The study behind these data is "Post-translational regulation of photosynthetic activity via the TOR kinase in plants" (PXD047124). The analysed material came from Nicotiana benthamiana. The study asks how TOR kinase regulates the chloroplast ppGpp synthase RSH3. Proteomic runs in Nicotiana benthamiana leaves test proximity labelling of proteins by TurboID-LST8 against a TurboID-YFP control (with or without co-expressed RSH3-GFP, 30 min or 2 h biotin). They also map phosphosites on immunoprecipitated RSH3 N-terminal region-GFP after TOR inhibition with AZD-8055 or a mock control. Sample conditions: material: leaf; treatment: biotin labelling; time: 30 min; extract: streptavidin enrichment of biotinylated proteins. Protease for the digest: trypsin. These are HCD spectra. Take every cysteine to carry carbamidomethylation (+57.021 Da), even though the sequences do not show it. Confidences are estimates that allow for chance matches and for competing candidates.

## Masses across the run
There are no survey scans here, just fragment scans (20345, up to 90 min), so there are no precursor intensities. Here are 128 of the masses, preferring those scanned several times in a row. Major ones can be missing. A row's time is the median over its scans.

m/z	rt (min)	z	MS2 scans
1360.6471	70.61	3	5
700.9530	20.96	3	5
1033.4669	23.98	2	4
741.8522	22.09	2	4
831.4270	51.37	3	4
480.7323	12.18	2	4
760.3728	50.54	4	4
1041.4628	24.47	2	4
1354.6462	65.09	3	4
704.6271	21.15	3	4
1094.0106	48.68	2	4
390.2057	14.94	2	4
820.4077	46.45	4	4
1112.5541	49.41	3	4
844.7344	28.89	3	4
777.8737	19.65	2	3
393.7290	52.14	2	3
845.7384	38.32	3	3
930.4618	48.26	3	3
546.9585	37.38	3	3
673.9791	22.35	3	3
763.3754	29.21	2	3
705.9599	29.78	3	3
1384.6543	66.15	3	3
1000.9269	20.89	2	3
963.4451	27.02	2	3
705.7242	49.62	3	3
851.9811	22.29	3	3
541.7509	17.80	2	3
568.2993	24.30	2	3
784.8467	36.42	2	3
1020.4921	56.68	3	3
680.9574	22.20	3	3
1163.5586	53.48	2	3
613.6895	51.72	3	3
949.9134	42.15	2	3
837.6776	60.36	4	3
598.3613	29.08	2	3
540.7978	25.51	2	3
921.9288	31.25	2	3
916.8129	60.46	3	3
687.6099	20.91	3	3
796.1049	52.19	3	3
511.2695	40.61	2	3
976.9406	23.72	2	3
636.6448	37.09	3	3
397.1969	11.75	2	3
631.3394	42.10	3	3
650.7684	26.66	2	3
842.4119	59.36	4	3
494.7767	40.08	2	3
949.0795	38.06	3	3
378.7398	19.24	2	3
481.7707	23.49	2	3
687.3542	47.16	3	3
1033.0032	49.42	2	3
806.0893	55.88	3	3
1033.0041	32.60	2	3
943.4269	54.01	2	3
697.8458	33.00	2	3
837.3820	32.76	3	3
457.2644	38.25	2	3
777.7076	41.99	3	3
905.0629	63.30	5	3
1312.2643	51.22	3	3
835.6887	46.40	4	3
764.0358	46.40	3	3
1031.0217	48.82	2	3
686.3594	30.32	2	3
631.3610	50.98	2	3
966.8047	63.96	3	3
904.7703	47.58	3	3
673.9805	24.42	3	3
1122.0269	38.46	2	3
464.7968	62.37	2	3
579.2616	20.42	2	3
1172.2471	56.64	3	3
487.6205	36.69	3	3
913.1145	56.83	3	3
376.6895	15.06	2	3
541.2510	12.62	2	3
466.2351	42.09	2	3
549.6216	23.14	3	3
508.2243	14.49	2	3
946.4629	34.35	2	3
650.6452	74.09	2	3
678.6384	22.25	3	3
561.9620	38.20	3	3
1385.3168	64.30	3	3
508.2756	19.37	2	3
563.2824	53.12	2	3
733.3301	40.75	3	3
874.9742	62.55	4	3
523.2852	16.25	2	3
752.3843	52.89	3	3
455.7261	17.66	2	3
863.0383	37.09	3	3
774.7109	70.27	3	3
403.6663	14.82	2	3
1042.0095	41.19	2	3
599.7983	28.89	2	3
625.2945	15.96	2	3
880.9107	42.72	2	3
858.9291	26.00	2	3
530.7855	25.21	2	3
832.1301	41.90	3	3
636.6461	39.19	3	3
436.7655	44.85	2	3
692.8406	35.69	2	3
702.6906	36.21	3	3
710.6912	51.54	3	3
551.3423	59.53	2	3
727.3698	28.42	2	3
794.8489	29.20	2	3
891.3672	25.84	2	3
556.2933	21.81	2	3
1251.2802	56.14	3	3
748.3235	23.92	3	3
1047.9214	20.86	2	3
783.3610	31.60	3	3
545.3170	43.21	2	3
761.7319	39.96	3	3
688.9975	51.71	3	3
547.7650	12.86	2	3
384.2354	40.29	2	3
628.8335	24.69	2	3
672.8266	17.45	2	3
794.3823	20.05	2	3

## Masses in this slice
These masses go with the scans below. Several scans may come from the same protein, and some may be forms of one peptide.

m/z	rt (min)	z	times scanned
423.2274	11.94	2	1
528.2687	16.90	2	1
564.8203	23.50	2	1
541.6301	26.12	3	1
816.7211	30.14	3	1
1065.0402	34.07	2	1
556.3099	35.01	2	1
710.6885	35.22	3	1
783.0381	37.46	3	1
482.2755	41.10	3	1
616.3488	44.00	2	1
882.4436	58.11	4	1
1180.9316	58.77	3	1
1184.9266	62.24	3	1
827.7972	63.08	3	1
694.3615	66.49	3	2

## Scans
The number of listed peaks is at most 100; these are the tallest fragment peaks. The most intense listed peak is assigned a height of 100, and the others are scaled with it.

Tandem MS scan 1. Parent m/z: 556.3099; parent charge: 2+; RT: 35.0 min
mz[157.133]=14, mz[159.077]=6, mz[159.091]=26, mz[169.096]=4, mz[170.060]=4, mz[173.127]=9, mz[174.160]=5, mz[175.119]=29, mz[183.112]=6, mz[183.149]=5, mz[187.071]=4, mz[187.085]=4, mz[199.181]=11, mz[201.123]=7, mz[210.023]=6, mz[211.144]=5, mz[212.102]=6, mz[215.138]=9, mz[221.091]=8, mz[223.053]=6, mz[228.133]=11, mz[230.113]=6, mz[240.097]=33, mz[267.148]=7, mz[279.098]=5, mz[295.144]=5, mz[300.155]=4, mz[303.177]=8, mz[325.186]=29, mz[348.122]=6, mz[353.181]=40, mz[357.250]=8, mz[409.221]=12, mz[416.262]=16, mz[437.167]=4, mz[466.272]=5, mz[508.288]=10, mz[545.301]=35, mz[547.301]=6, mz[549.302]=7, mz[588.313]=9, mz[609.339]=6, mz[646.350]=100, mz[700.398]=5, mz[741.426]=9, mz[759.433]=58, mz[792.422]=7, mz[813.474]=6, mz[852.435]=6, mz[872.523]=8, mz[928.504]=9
Explained peaks: 175.119 = y1; 212.102 = a2; 215.138 = int LT; 240.097 = b2; 303.177 = y2; 325.186 = a3; 353.181 = b3; 416.262 = y3; 545.301 = y4; 547.301 = precursor-H2O++; 549.302 = b5-H2O; 646.350 = y5; 741.426 = y6-H2O; 759.433 = y6; 872.523 = y7
Leading candidate: [Gln->pyro-Glu]-QQILTELQR (0.99)

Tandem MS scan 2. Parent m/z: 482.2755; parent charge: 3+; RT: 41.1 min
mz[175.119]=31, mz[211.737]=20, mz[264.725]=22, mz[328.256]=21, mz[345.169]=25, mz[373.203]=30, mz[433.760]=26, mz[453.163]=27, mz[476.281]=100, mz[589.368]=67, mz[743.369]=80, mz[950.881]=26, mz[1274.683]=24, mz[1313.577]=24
Explained peaks: 175.119 = y1; 476.281 = y4; 589.368 = y5; 743.369 = b7
Leading candidate: GRDTIAEIITSIR (0.90)

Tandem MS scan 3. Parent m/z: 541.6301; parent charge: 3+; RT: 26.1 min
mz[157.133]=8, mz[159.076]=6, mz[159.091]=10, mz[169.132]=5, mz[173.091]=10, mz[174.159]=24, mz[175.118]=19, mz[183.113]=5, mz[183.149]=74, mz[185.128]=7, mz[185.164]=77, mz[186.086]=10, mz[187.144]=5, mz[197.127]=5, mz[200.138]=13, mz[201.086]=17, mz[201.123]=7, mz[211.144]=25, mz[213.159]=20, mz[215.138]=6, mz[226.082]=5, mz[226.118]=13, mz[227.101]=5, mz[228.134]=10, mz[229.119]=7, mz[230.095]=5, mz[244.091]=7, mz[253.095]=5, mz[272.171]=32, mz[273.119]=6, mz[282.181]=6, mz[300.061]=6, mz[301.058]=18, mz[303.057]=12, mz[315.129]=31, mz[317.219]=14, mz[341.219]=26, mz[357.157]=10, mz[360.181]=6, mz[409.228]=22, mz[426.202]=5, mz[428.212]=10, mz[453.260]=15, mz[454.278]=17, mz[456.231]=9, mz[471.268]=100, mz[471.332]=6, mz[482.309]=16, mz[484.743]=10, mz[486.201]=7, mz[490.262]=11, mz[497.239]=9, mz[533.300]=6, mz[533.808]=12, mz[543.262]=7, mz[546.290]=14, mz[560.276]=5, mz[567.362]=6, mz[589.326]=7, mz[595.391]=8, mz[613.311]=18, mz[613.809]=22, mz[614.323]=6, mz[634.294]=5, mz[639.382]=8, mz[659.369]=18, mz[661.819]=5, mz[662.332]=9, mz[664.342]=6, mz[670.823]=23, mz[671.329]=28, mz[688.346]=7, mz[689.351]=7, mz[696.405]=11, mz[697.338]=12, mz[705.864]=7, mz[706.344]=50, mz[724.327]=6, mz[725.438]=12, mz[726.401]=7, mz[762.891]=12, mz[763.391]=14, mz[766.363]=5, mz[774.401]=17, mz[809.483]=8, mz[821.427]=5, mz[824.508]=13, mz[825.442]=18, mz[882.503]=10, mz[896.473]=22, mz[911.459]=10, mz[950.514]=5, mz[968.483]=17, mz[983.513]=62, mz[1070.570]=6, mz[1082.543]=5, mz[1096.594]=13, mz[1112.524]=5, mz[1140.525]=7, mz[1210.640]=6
Explained peaks: 185.164 = a2; 213.159 = b2; 315.129 = int AEN; 317.219 = y3; 428.212 = int IAEN; 454.278 = y4; 567.362 = y5; 696.405 = y6; 697.338 = y13-NH3++; 705.864 = y13++; 825.442 = y7; 896.473 = y8; 983.513 = y9; 1096.594 = y10; 1210.640 = y11
Leading candidate: VIAENLSAEEIHGLK (0.99)

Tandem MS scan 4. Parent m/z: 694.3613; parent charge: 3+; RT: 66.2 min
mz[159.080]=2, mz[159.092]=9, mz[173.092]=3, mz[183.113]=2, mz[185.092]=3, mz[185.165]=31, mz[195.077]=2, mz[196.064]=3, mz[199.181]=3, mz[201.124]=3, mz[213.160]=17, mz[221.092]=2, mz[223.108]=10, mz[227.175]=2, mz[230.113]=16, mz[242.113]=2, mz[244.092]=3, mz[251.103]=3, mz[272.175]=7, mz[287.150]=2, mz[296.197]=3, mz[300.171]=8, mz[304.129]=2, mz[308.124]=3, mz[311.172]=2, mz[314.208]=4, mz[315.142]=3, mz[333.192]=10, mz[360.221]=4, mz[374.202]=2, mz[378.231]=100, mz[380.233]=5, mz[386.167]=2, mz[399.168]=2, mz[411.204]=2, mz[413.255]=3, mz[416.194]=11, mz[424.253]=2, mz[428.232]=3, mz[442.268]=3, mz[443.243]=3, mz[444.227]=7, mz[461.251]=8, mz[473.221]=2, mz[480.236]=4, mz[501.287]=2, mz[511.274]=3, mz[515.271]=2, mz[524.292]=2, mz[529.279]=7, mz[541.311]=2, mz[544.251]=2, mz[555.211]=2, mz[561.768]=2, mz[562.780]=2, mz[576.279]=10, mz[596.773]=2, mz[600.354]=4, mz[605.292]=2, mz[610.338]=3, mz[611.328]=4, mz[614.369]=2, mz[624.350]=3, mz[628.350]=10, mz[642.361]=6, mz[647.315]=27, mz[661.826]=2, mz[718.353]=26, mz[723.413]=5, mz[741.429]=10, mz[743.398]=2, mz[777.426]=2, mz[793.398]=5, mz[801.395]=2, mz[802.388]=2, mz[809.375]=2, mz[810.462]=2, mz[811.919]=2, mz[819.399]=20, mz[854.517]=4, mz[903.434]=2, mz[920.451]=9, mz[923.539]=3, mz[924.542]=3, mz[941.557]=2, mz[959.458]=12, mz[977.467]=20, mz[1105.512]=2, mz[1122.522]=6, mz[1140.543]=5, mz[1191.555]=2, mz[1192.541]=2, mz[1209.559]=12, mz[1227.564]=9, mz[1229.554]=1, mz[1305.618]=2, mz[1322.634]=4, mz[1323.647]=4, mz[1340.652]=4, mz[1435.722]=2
Explained peaks: 159.092 = y3-H2O++; 185.165 = a2; 213.160 = b2; 544.251 = y10-H2O++; 596.773 = y11++; 611.328 = y5; 920.451 = y8; 1105.512 = y10; 1192.541 = y11; 1305.618 = y12
Leading candidate: LVQNYRLSNADGHYISTK selected as M+2 (0.50); else anything else (0.50)

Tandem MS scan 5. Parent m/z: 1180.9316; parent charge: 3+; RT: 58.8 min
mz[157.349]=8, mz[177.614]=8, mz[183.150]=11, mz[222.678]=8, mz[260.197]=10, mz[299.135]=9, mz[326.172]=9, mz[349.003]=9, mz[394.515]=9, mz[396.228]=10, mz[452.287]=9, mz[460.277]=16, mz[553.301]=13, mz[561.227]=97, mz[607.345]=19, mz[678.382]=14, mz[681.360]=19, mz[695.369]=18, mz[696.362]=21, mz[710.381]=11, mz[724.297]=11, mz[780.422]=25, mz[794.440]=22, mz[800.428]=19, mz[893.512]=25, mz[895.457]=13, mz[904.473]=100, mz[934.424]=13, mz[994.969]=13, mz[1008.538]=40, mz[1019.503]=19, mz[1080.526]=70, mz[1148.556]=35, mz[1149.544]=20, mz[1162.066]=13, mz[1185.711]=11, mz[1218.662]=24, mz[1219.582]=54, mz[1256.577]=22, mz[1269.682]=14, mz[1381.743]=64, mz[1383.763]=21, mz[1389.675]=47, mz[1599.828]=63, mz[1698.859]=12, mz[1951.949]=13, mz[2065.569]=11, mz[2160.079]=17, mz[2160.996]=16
Explained peaks: 260.197 = y2; 299.135 = int PGGS; 326.172 = int DPL; 452.287 = int PLGLA; 460.277 = y4; 561.227 = int PGGSFD; 607.345 = y5; 678.382 = y6; 695.369 = b8; 794.440 = b9; 800.428 = y15++; 893.512 = b10; 904.473 = y8; 994.969 = y19-NH3++; 1008.538 = b11; 1019.503 = y9; 1080.526 = y21++; 1148.556 = y10; 1162.066 = y22++; 1218.662 = b13; 1219.582 = y11; 1381.743 = b14; 1389.675 = y13; 1599.828 = y15; 2160.079 = y21
Leading candidate: VAGGPLGE[Methyl]VVDPLYPGGSFDPLGLAEDPEAFAELK (0.30); else anything else (0.70)

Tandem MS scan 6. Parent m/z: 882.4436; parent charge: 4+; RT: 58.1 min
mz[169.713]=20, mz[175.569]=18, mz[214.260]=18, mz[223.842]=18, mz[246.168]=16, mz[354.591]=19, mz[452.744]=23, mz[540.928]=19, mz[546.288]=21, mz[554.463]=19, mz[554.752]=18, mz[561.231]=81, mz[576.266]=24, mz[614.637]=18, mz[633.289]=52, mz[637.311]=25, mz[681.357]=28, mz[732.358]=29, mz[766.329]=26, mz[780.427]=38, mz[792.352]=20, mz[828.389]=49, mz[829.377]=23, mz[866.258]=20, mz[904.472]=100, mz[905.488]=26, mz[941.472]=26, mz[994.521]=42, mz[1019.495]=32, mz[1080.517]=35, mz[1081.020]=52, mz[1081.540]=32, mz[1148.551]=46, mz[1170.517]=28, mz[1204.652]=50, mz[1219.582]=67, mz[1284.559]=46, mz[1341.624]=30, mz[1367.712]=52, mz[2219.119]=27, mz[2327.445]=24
Explained peaks: 452.744 = y8++; 561.231 = int PGGSFD; 681.357 = b8; 780.427 = b9; 904.472 = y8; 994.521 = b11; 1019.495 = y9; 1080.517 = y21++; 1081.020 = y21++ iso1; 1148.551 = y10; 1204.652 = b13; 1219.582 = y11; 1367.712 = b14
Leading candidate: VAGGPLGEVVDPLYPGGSFDPLGLAEDPEAFAELK (0.90)

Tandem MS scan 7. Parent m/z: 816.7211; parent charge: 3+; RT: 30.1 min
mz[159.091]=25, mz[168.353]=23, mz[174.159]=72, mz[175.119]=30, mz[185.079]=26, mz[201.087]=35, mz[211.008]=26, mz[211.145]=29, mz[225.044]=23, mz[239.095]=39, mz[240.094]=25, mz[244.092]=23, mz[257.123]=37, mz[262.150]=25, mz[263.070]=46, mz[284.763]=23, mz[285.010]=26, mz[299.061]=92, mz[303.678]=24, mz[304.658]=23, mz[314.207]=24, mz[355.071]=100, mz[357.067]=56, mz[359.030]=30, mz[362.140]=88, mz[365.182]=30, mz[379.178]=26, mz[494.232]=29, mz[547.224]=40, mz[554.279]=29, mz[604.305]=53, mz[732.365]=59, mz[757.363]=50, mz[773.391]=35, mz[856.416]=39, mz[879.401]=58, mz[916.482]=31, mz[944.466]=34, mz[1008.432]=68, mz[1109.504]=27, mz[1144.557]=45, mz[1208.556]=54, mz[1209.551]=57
Explained peaks: 175.119 = y1; 262.150 = y2; 263.070 = b2; 362.140 = b3; 547.224 = b5; 604.305 = y5; 732.365 = y6; 757.363 = b7; 856.416 = b8; 879.401 = y7; 1008.432 = y8; 1144.557 = y10-CH4SO; 1208.556 = y10; 1209.551 = y10 iso1
Leading candidate: M[Oxidation]DVANPLVQQQSLEM[Oxidation]QDLNSR (0.99)

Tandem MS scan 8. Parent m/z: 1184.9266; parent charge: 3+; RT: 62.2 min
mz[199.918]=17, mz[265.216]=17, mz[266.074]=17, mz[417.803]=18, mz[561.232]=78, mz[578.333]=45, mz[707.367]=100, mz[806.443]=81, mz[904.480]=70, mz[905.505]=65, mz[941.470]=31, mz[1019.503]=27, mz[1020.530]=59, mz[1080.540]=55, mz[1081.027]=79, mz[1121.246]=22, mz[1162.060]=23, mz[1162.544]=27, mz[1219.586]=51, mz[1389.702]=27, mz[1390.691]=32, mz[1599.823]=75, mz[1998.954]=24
Explained peaks: 561.232 = int PGGSFD; 578.333 = b7; 707.367 = b8; 806.443 = b9; 904.480 = y8; 905.505 = b10; 1019.503 = y9; 1020.530 = b11; 1080.540 = y21++; 1162.060 = y22++; 1219.586 = y11; 1389.702 = y13; 1599.823 = y15
Leading candidate: [Delta:H(2)C(2)]-VAGGPLGEVVDPLYPGGSFDPLGLAEDPEAFAELK (0.40); else anything else (0.60)

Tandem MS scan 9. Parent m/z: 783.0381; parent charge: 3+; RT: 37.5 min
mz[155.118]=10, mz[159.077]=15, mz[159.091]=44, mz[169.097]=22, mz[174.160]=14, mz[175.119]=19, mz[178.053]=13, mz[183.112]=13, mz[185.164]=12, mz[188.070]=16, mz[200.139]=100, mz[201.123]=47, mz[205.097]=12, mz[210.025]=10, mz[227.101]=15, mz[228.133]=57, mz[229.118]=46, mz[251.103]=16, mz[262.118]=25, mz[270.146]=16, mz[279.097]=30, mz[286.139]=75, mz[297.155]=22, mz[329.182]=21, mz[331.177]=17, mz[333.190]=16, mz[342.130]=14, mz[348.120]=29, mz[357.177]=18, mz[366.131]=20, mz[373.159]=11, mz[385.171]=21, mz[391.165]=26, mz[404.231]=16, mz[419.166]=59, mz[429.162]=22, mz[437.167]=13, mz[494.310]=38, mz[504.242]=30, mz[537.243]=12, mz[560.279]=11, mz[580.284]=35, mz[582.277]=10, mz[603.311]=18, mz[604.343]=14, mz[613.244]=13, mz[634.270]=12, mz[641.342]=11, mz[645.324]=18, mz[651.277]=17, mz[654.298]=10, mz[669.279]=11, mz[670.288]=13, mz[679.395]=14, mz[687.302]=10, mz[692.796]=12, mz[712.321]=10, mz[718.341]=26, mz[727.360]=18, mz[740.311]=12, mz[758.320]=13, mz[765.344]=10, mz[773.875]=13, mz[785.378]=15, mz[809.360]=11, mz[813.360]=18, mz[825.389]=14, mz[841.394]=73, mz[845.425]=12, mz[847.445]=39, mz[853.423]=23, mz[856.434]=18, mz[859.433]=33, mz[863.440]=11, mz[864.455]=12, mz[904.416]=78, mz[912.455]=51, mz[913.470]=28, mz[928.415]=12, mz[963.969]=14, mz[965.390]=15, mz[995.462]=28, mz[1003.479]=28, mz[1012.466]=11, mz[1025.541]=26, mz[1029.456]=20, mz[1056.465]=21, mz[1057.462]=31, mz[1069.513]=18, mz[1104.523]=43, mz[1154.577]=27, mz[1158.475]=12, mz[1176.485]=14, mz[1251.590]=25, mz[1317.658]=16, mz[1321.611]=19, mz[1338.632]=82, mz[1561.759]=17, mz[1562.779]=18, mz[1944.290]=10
Explained peaks: 201.123 = a2; 229.118 = b2; 286.139 = b3; 329.182 = a4; 357.177 = b4; 494.310 = y4; 641.342 = y5; 912.455 = y8; 995.462 = y17++; 1025.541 = y9; 1029.456 = b10; 1154.577 = y10; 1317.658 = y11; 1561.759 = y13
Leading candidate: VEGAPEDSPFYELGDVM[Oxidation]PHLK selected as M+1 (0.99)

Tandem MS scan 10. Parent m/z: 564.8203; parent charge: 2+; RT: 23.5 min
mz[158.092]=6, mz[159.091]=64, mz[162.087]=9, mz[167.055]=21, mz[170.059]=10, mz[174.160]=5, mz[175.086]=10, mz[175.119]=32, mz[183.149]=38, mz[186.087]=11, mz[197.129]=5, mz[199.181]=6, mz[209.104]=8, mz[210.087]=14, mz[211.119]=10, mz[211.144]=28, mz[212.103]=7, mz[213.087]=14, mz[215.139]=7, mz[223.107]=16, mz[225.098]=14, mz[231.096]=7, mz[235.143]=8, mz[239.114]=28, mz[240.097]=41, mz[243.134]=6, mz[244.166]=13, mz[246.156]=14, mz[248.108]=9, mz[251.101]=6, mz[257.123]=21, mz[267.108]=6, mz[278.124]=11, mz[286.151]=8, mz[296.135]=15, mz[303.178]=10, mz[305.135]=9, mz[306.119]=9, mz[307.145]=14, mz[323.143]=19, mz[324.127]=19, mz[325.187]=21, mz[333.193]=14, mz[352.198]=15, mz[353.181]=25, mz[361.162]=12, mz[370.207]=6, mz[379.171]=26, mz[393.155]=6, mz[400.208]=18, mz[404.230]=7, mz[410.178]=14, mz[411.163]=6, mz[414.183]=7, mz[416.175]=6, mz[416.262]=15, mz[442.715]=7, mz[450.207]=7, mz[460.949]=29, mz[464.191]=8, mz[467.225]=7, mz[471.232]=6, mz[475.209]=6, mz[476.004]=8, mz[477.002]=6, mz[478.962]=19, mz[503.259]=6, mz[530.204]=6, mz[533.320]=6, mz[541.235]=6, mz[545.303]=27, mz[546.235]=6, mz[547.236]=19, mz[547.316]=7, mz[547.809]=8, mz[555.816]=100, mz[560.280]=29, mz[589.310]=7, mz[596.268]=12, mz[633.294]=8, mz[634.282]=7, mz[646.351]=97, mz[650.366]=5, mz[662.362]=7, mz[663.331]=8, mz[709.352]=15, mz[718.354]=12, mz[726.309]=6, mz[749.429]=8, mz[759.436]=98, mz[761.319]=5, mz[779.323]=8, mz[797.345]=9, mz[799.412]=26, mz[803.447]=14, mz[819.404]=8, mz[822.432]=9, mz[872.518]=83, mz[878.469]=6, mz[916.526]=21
Relative to scan 1, the neutral mass is about 17.02 Da heavier. Recurring here: that scan's y1, y2, y3, y4, y5, y6 and y7. Moved by the same mass: scan 1's b2 to 257.123, b3 to 370.207.
Explained peaks: 158.092 = y1-NH3; 175.119 = y1; 239.114 = b2-H2O; 240.097 = b2-NH3; 257.123 = b2; 286.151 = y2-NH3; 303.178 = y2; 352.198 = b3-H2O; 353.181 = b3-NH3; 370.207 = b3; 416.262 = y3; 545.303 = y4; 555.816 = precursor-H2O++; 646.351 = y5; 759.436 = y6; 872.518 = y7
Leading candidate: QQILTELQR (0.99)

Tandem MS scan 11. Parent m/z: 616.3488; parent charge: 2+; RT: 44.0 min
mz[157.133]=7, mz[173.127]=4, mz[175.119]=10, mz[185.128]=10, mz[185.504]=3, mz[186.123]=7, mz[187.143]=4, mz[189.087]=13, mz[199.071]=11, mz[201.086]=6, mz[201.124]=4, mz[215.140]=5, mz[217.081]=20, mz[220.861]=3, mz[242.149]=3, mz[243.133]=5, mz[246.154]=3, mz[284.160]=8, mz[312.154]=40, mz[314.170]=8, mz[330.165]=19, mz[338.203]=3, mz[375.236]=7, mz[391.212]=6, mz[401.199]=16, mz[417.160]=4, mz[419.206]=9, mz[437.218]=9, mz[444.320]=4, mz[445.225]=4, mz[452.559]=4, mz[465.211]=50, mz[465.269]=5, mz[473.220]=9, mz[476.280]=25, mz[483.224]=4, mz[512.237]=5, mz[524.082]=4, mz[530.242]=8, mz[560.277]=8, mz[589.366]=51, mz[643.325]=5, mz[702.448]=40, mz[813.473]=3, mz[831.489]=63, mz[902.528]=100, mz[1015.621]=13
Against scan 2, the neutral mass is about 213.12 Da lighter. Recurring here: that scan's y1, y4 and y5. Shifted by that mass: that scan's b7 to 530.242 (b5 here).
Explained peaks: 157.133 = int IA-CO; 173.127 = int SI-CO; 175.119 = y1; 185.128 = int IA; 187.143 = int TI-CO; 189.087 = a2; 199.071 = b2-H2O; 201.086 = int AE; 201.124 = int SI; 215.140 = int TI; 217.081 = b2; 243.133 = int EI; 312.154 = b3-H2O; 314.170 = int IAE; 330.165 = b3; 375.236 = y3; 401.199 = b4; 476.280 = y4; 512.237 = b5-H2O; 530.242 = b5; 589.366 = y5; 643.325 = b6; 702.448 = y6; 813.473 = y7-H2O; 831.489 = y7; 902.528 = y8; 1015.621 = y9
Leading candidate: DTIAEIITSIR (0.99)

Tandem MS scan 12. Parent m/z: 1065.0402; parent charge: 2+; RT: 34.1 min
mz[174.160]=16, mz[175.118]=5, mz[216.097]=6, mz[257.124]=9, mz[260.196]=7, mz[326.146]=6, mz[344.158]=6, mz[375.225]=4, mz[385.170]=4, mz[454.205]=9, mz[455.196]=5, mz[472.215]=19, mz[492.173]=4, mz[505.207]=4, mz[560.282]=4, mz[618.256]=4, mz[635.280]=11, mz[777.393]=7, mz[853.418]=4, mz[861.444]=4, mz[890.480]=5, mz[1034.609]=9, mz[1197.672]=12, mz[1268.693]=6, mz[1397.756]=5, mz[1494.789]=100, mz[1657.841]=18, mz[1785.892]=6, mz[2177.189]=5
Explained peaks: 175.118 = y1; 216.097 = b2; 257.124 = int QQ; 326.146 = b3-H2O; 344.158 = b3; 454.205 = b4-H2O; 455.196 = b4-NH3; 472.215 = b4; 618.256 = b5-NH3; 635.280 = b5; 1034.609 = y9; 1197.672 = y10; 1268.693 = y11; 1397.756 = y12; 1494.789 = y13; 1657.841 = y14; 1785.892 = y15
Leading candidate: NTQQYPEAYTYNGIVIVR (0.99)

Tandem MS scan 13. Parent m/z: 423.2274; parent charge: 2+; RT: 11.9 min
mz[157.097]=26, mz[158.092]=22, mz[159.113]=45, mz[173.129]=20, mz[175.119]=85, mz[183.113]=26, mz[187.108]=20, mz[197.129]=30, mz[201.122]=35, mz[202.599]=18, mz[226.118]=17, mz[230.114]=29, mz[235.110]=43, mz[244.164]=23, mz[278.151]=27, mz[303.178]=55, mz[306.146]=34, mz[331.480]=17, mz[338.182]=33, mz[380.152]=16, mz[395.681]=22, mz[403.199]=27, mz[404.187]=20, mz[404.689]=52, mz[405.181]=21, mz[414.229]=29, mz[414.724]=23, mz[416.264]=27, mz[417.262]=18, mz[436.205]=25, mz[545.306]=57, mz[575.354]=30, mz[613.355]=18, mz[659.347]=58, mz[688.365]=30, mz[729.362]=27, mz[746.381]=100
Explained peaks: 158.092 = y1-NH3; 159.113 = a2; 175.119 = y1; 187.108 = b2; 303.178 = y3; 416.264 = y4; 545.306 = y5; 659.347 = y6; 746.381 = y7
Leading candidate: VSNELGAR (0.99)

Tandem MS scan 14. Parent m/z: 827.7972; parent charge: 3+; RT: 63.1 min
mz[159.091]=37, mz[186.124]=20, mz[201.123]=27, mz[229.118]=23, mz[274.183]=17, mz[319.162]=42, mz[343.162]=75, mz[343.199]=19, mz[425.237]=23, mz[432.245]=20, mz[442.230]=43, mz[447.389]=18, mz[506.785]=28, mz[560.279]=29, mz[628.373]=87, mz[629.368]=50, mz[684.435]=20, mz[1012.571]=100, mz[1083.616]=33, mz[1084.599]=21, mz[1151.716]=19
Explained peaks: 159.091 = W immonium; 186.124 = y2-H2O; 201.123 = a2; 229.118 = b2; 319.162 = y3; 343.162 = b3; 425.237 = int PVIN[Deamidated]; 432.245 = y4; 442.230 = b4; 506.785 = y10++; 628.373 = y6; 1012.571 = y10; 1083.616 = y11
Leading candidate: DLNVIGFGLIGWLAPSSIPVIN[Deamidated]GK (0.90)

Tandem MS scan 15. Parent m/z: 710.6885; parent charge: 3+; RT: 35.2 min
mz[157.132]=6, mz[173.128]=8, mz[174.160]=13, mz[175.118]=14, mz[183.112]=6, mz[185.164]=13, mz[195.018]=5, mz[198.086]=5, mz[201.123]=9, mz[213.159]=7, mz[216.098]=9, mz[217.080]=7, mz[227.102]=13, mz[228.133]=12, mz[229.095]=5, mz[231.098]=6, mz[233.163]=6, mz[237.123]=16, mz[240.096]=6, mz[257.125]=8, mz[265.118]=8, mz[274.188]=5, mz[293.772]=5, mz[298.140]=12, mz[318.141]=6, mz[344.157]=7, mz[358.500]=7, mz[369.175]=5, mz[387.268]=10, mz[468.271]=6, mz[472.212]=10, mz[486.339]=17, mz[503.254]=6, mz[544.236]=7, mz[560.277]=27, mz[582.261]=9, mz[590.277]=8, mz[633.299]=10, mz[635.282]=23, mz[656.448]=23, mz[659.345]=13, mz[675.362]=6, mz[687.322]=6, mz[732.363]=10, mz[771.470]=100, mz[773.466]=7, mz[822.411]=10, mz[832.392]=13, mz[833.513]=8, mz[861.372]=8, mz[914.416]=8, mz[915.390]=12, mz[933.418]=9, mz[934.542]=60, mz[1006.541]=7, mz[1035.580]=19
Compared with scan 12, this peptide measures about 0.98 Da heavier. The peaks in common include scan 12's b2, b3, b4, b5 and y1. Shifted by that mass: that scan's y9 to 1035.580.
Explained peaks: 175.118 = y1; 185.164 = int IV-CO; 198.086 = b2-H2O; 213.159 = int IV; 216.098 = b2; 227.102 = int PE; 237.123 = int YT-CO; 257.125 = int QQ; 265.118 = int YT; 274.188 = y2; 298.140 = int PEA; 344.157 = b3; 387.268 = y3; 472.212 = b4; 486.339 = y4; 635.282 = b5; 656.448 = y6; 771.470 = y7; 861.372 = b7; 914.416 = b8-H2O; 915.390 = b8-NH3; 934.542 = y8; 1035.580 = y9
Leading candidate: NTQQYPEAYTYN[Deamidated]GIVIVR (0.99)

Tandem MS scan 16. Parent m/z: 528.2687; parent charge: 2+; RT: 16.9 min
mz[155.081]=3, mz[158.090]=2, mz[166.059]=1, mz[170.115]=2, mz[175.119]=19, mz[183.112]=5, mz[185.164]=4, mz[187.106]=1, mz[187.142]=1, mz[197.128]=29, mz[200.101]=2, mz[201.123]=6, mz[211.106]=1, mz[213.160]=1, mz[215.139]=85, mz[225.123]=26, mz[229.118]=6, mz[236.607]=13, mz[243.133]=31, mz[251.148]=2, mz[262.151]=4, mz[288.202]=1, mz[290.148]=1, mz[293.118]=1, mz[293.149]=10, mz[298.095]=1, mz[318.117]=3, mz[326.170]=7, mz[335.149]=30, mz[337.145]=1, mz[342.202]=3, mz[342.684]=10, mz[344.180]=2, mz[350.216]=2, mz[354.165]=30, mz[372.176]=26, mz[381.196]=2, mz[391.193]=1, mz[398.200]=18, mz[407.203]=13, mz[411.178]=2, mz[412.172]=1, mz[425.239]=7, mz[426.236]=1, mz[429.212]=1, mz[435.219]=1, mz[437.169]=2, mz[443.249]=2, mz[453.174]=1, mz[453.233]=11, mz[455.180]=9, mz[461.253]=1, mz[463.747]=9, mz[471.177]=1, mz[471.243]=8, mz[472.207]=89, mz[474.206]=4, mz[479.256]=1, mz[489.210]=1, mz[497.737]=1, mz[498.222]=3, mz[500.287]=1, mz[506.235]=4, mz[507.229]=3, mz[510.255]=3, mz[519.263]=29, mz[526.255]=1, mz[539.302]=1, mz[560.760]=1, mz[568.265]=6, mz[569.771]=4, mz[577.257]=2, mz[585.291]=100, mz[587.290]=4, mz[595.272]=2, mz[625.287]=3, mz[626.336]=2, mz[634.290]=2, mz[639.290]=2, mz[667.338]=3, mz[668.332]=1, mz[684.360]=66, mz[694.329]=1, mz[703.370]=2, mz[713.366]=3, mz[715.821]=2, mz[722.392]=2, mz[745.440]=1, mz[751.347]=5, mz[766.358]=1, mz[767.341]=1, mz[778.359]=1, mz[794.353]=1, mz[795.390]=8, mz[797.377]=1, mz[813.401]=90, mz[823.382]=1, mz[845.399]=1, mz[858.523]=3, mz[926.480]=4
Explained peaks: 158.090 = y1-NH3; 175.119 = y1; 185.164 = int VI-CO; 201.123 = int EV-CO; 211.106 = int EV-H2O; 213.160 = int VI; 215.139 = a2; 225.123 = b2-H2O; 229.118 = int EV; 243.133 = b2; 251.148 = int IH; 293.149 = y4++; 298.095 = int HC; 335.149 = y2; 342.202 = int LEV; 342.684 = y5++; 344.180 = a3; 350.216 = int VIH; 354.165 = b3-H2O; 372.176 = b3; 398.200 = y6-H2O++; 407.203 = y6++; 411.178 = int IHC; 443.249 = a4; 453.233 = b4-H2O; 455.180 = y3-NH3; 463.747 = y7++; 471.243 = b4; 472.207 = y3; 519.263 = precursor-H2O++; 568.265 = y4-NH3; 585.291 = y4; 667.338 = y5-NH3; 684.360 = y5; 703.370 = b6-H2O; 795.390 = y6-H2O; 813.401 = y6; 926.480 = y7
Leading candidate: ELEVIHCR (0.99)

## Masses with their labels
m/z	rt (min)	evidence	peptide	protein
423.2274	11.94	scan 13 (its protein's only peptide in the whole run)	VSNELGAR	Protein DETOXIFICATION (A0A1U7VKD2) (rests on one peptide)
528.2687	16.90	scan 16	ELEVIHCR	CAB21 (or a close relative)
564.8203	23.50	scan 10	QQILTELQR	Uncharacterized protein LOC104239698 isoform X1 (A0A1U7Y0E6)
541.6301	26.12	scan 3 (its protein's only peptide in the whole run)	VIAENLSAEEIHGLK	non-specific serine/threonine protein kinase (A0A1U7Y9E9) (rests on one peptide)
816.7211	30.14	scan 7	M[Oxidation]DVANPLVQQQSLEM[Oxidation]QDLNSR	Uncharacterized protein LOC104239698 isoform X1 (A0A1U7Y0E6)
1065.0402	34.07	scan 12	NTQQYPEAYTYNGIVIVR	Sulfate transporter 4.1, chloroplastic-like (A0A1U7WMG2)
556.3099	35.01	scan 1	[Gln->pyro-Glu]-QQILTELQR	Uncharacterized protein LOC104239698 isoform X1 (A0A1U7Y0E6)
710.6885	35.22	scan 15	NTQQYPEAYTYN[Deamidated]GIVIVR	Sulfate transporter 4.1, chloroplastic-like (A0A1U7WMG2)
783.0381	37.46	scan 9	VEGAPEDSPFYELGDVM[Oxidation]PHLK selected as M+1	Uncharacterized protein LOC104239698 isoform X1 (A0A1U7Y0E6)
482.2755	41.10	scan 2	GRDTIAEIITSIR	rps8
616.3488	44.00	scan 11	DTIAEIITSIR	rps8
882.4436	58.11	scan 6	VAGGPLGEVVDPLYPGGSFDPLGLAEDPEAFAELK	CAB21 (or a close relative)
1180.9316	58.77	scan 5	VAGGPLGE[Methyl]VVDPLYPGGSFDPLGLAEDPEAFAELK (only a guess)	CAB21 (or a close relative), if the peptide is right
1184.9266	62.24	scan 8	[Delta:H(2)C(2)]-VAGGPLGEVVDPLYPGGSFDPLGLAEDPEAFAELK (only a guess)	CAB21 (or a close relative), if the peptide is right
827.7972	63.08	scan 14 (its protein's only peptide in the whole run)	DLNVIGFGLIGWLAPSSIPVIN[Deamidated]GK	Photosystem I subunit O-like isoform X1 (A0A1U7XR26) (rests on one peptide)
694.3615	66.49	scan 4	LVQNYRLSNADGHYISTK selected as M+2 (uncertain)	Uncharacterized protein LOC104219443 (A0A1U7VU12), if the peptide is right

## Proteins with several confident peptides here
- Scans 1, 7, 9 and 10: 3 peptides of Uncharacterized protein LOC104239698 isoform X1 (LOC104239698, A0A1U7Y0E6, Nicotiana sylvestris). These scans cover residues 575-595, 950-958 and 1120-1140 of its 1566 residues.
- Scans 2 and 11: 2 peptides of Small ribosomal subunit protein uS8c (rps8, Q3C1M0, Nicotiana sylvestris). These scans cover residues 2-14 of its 134 residues.
- Scans 6 and 16: 2 peptides of Chlorophyll a-b binding protein 21, chloroplastic (CAB21, P27493, Nicotiana tabacum). These scans cover residues 96-103 and 176-210 of its 265 residues. Each could also come from a close relative. Scans 5 and 8 may belong here too.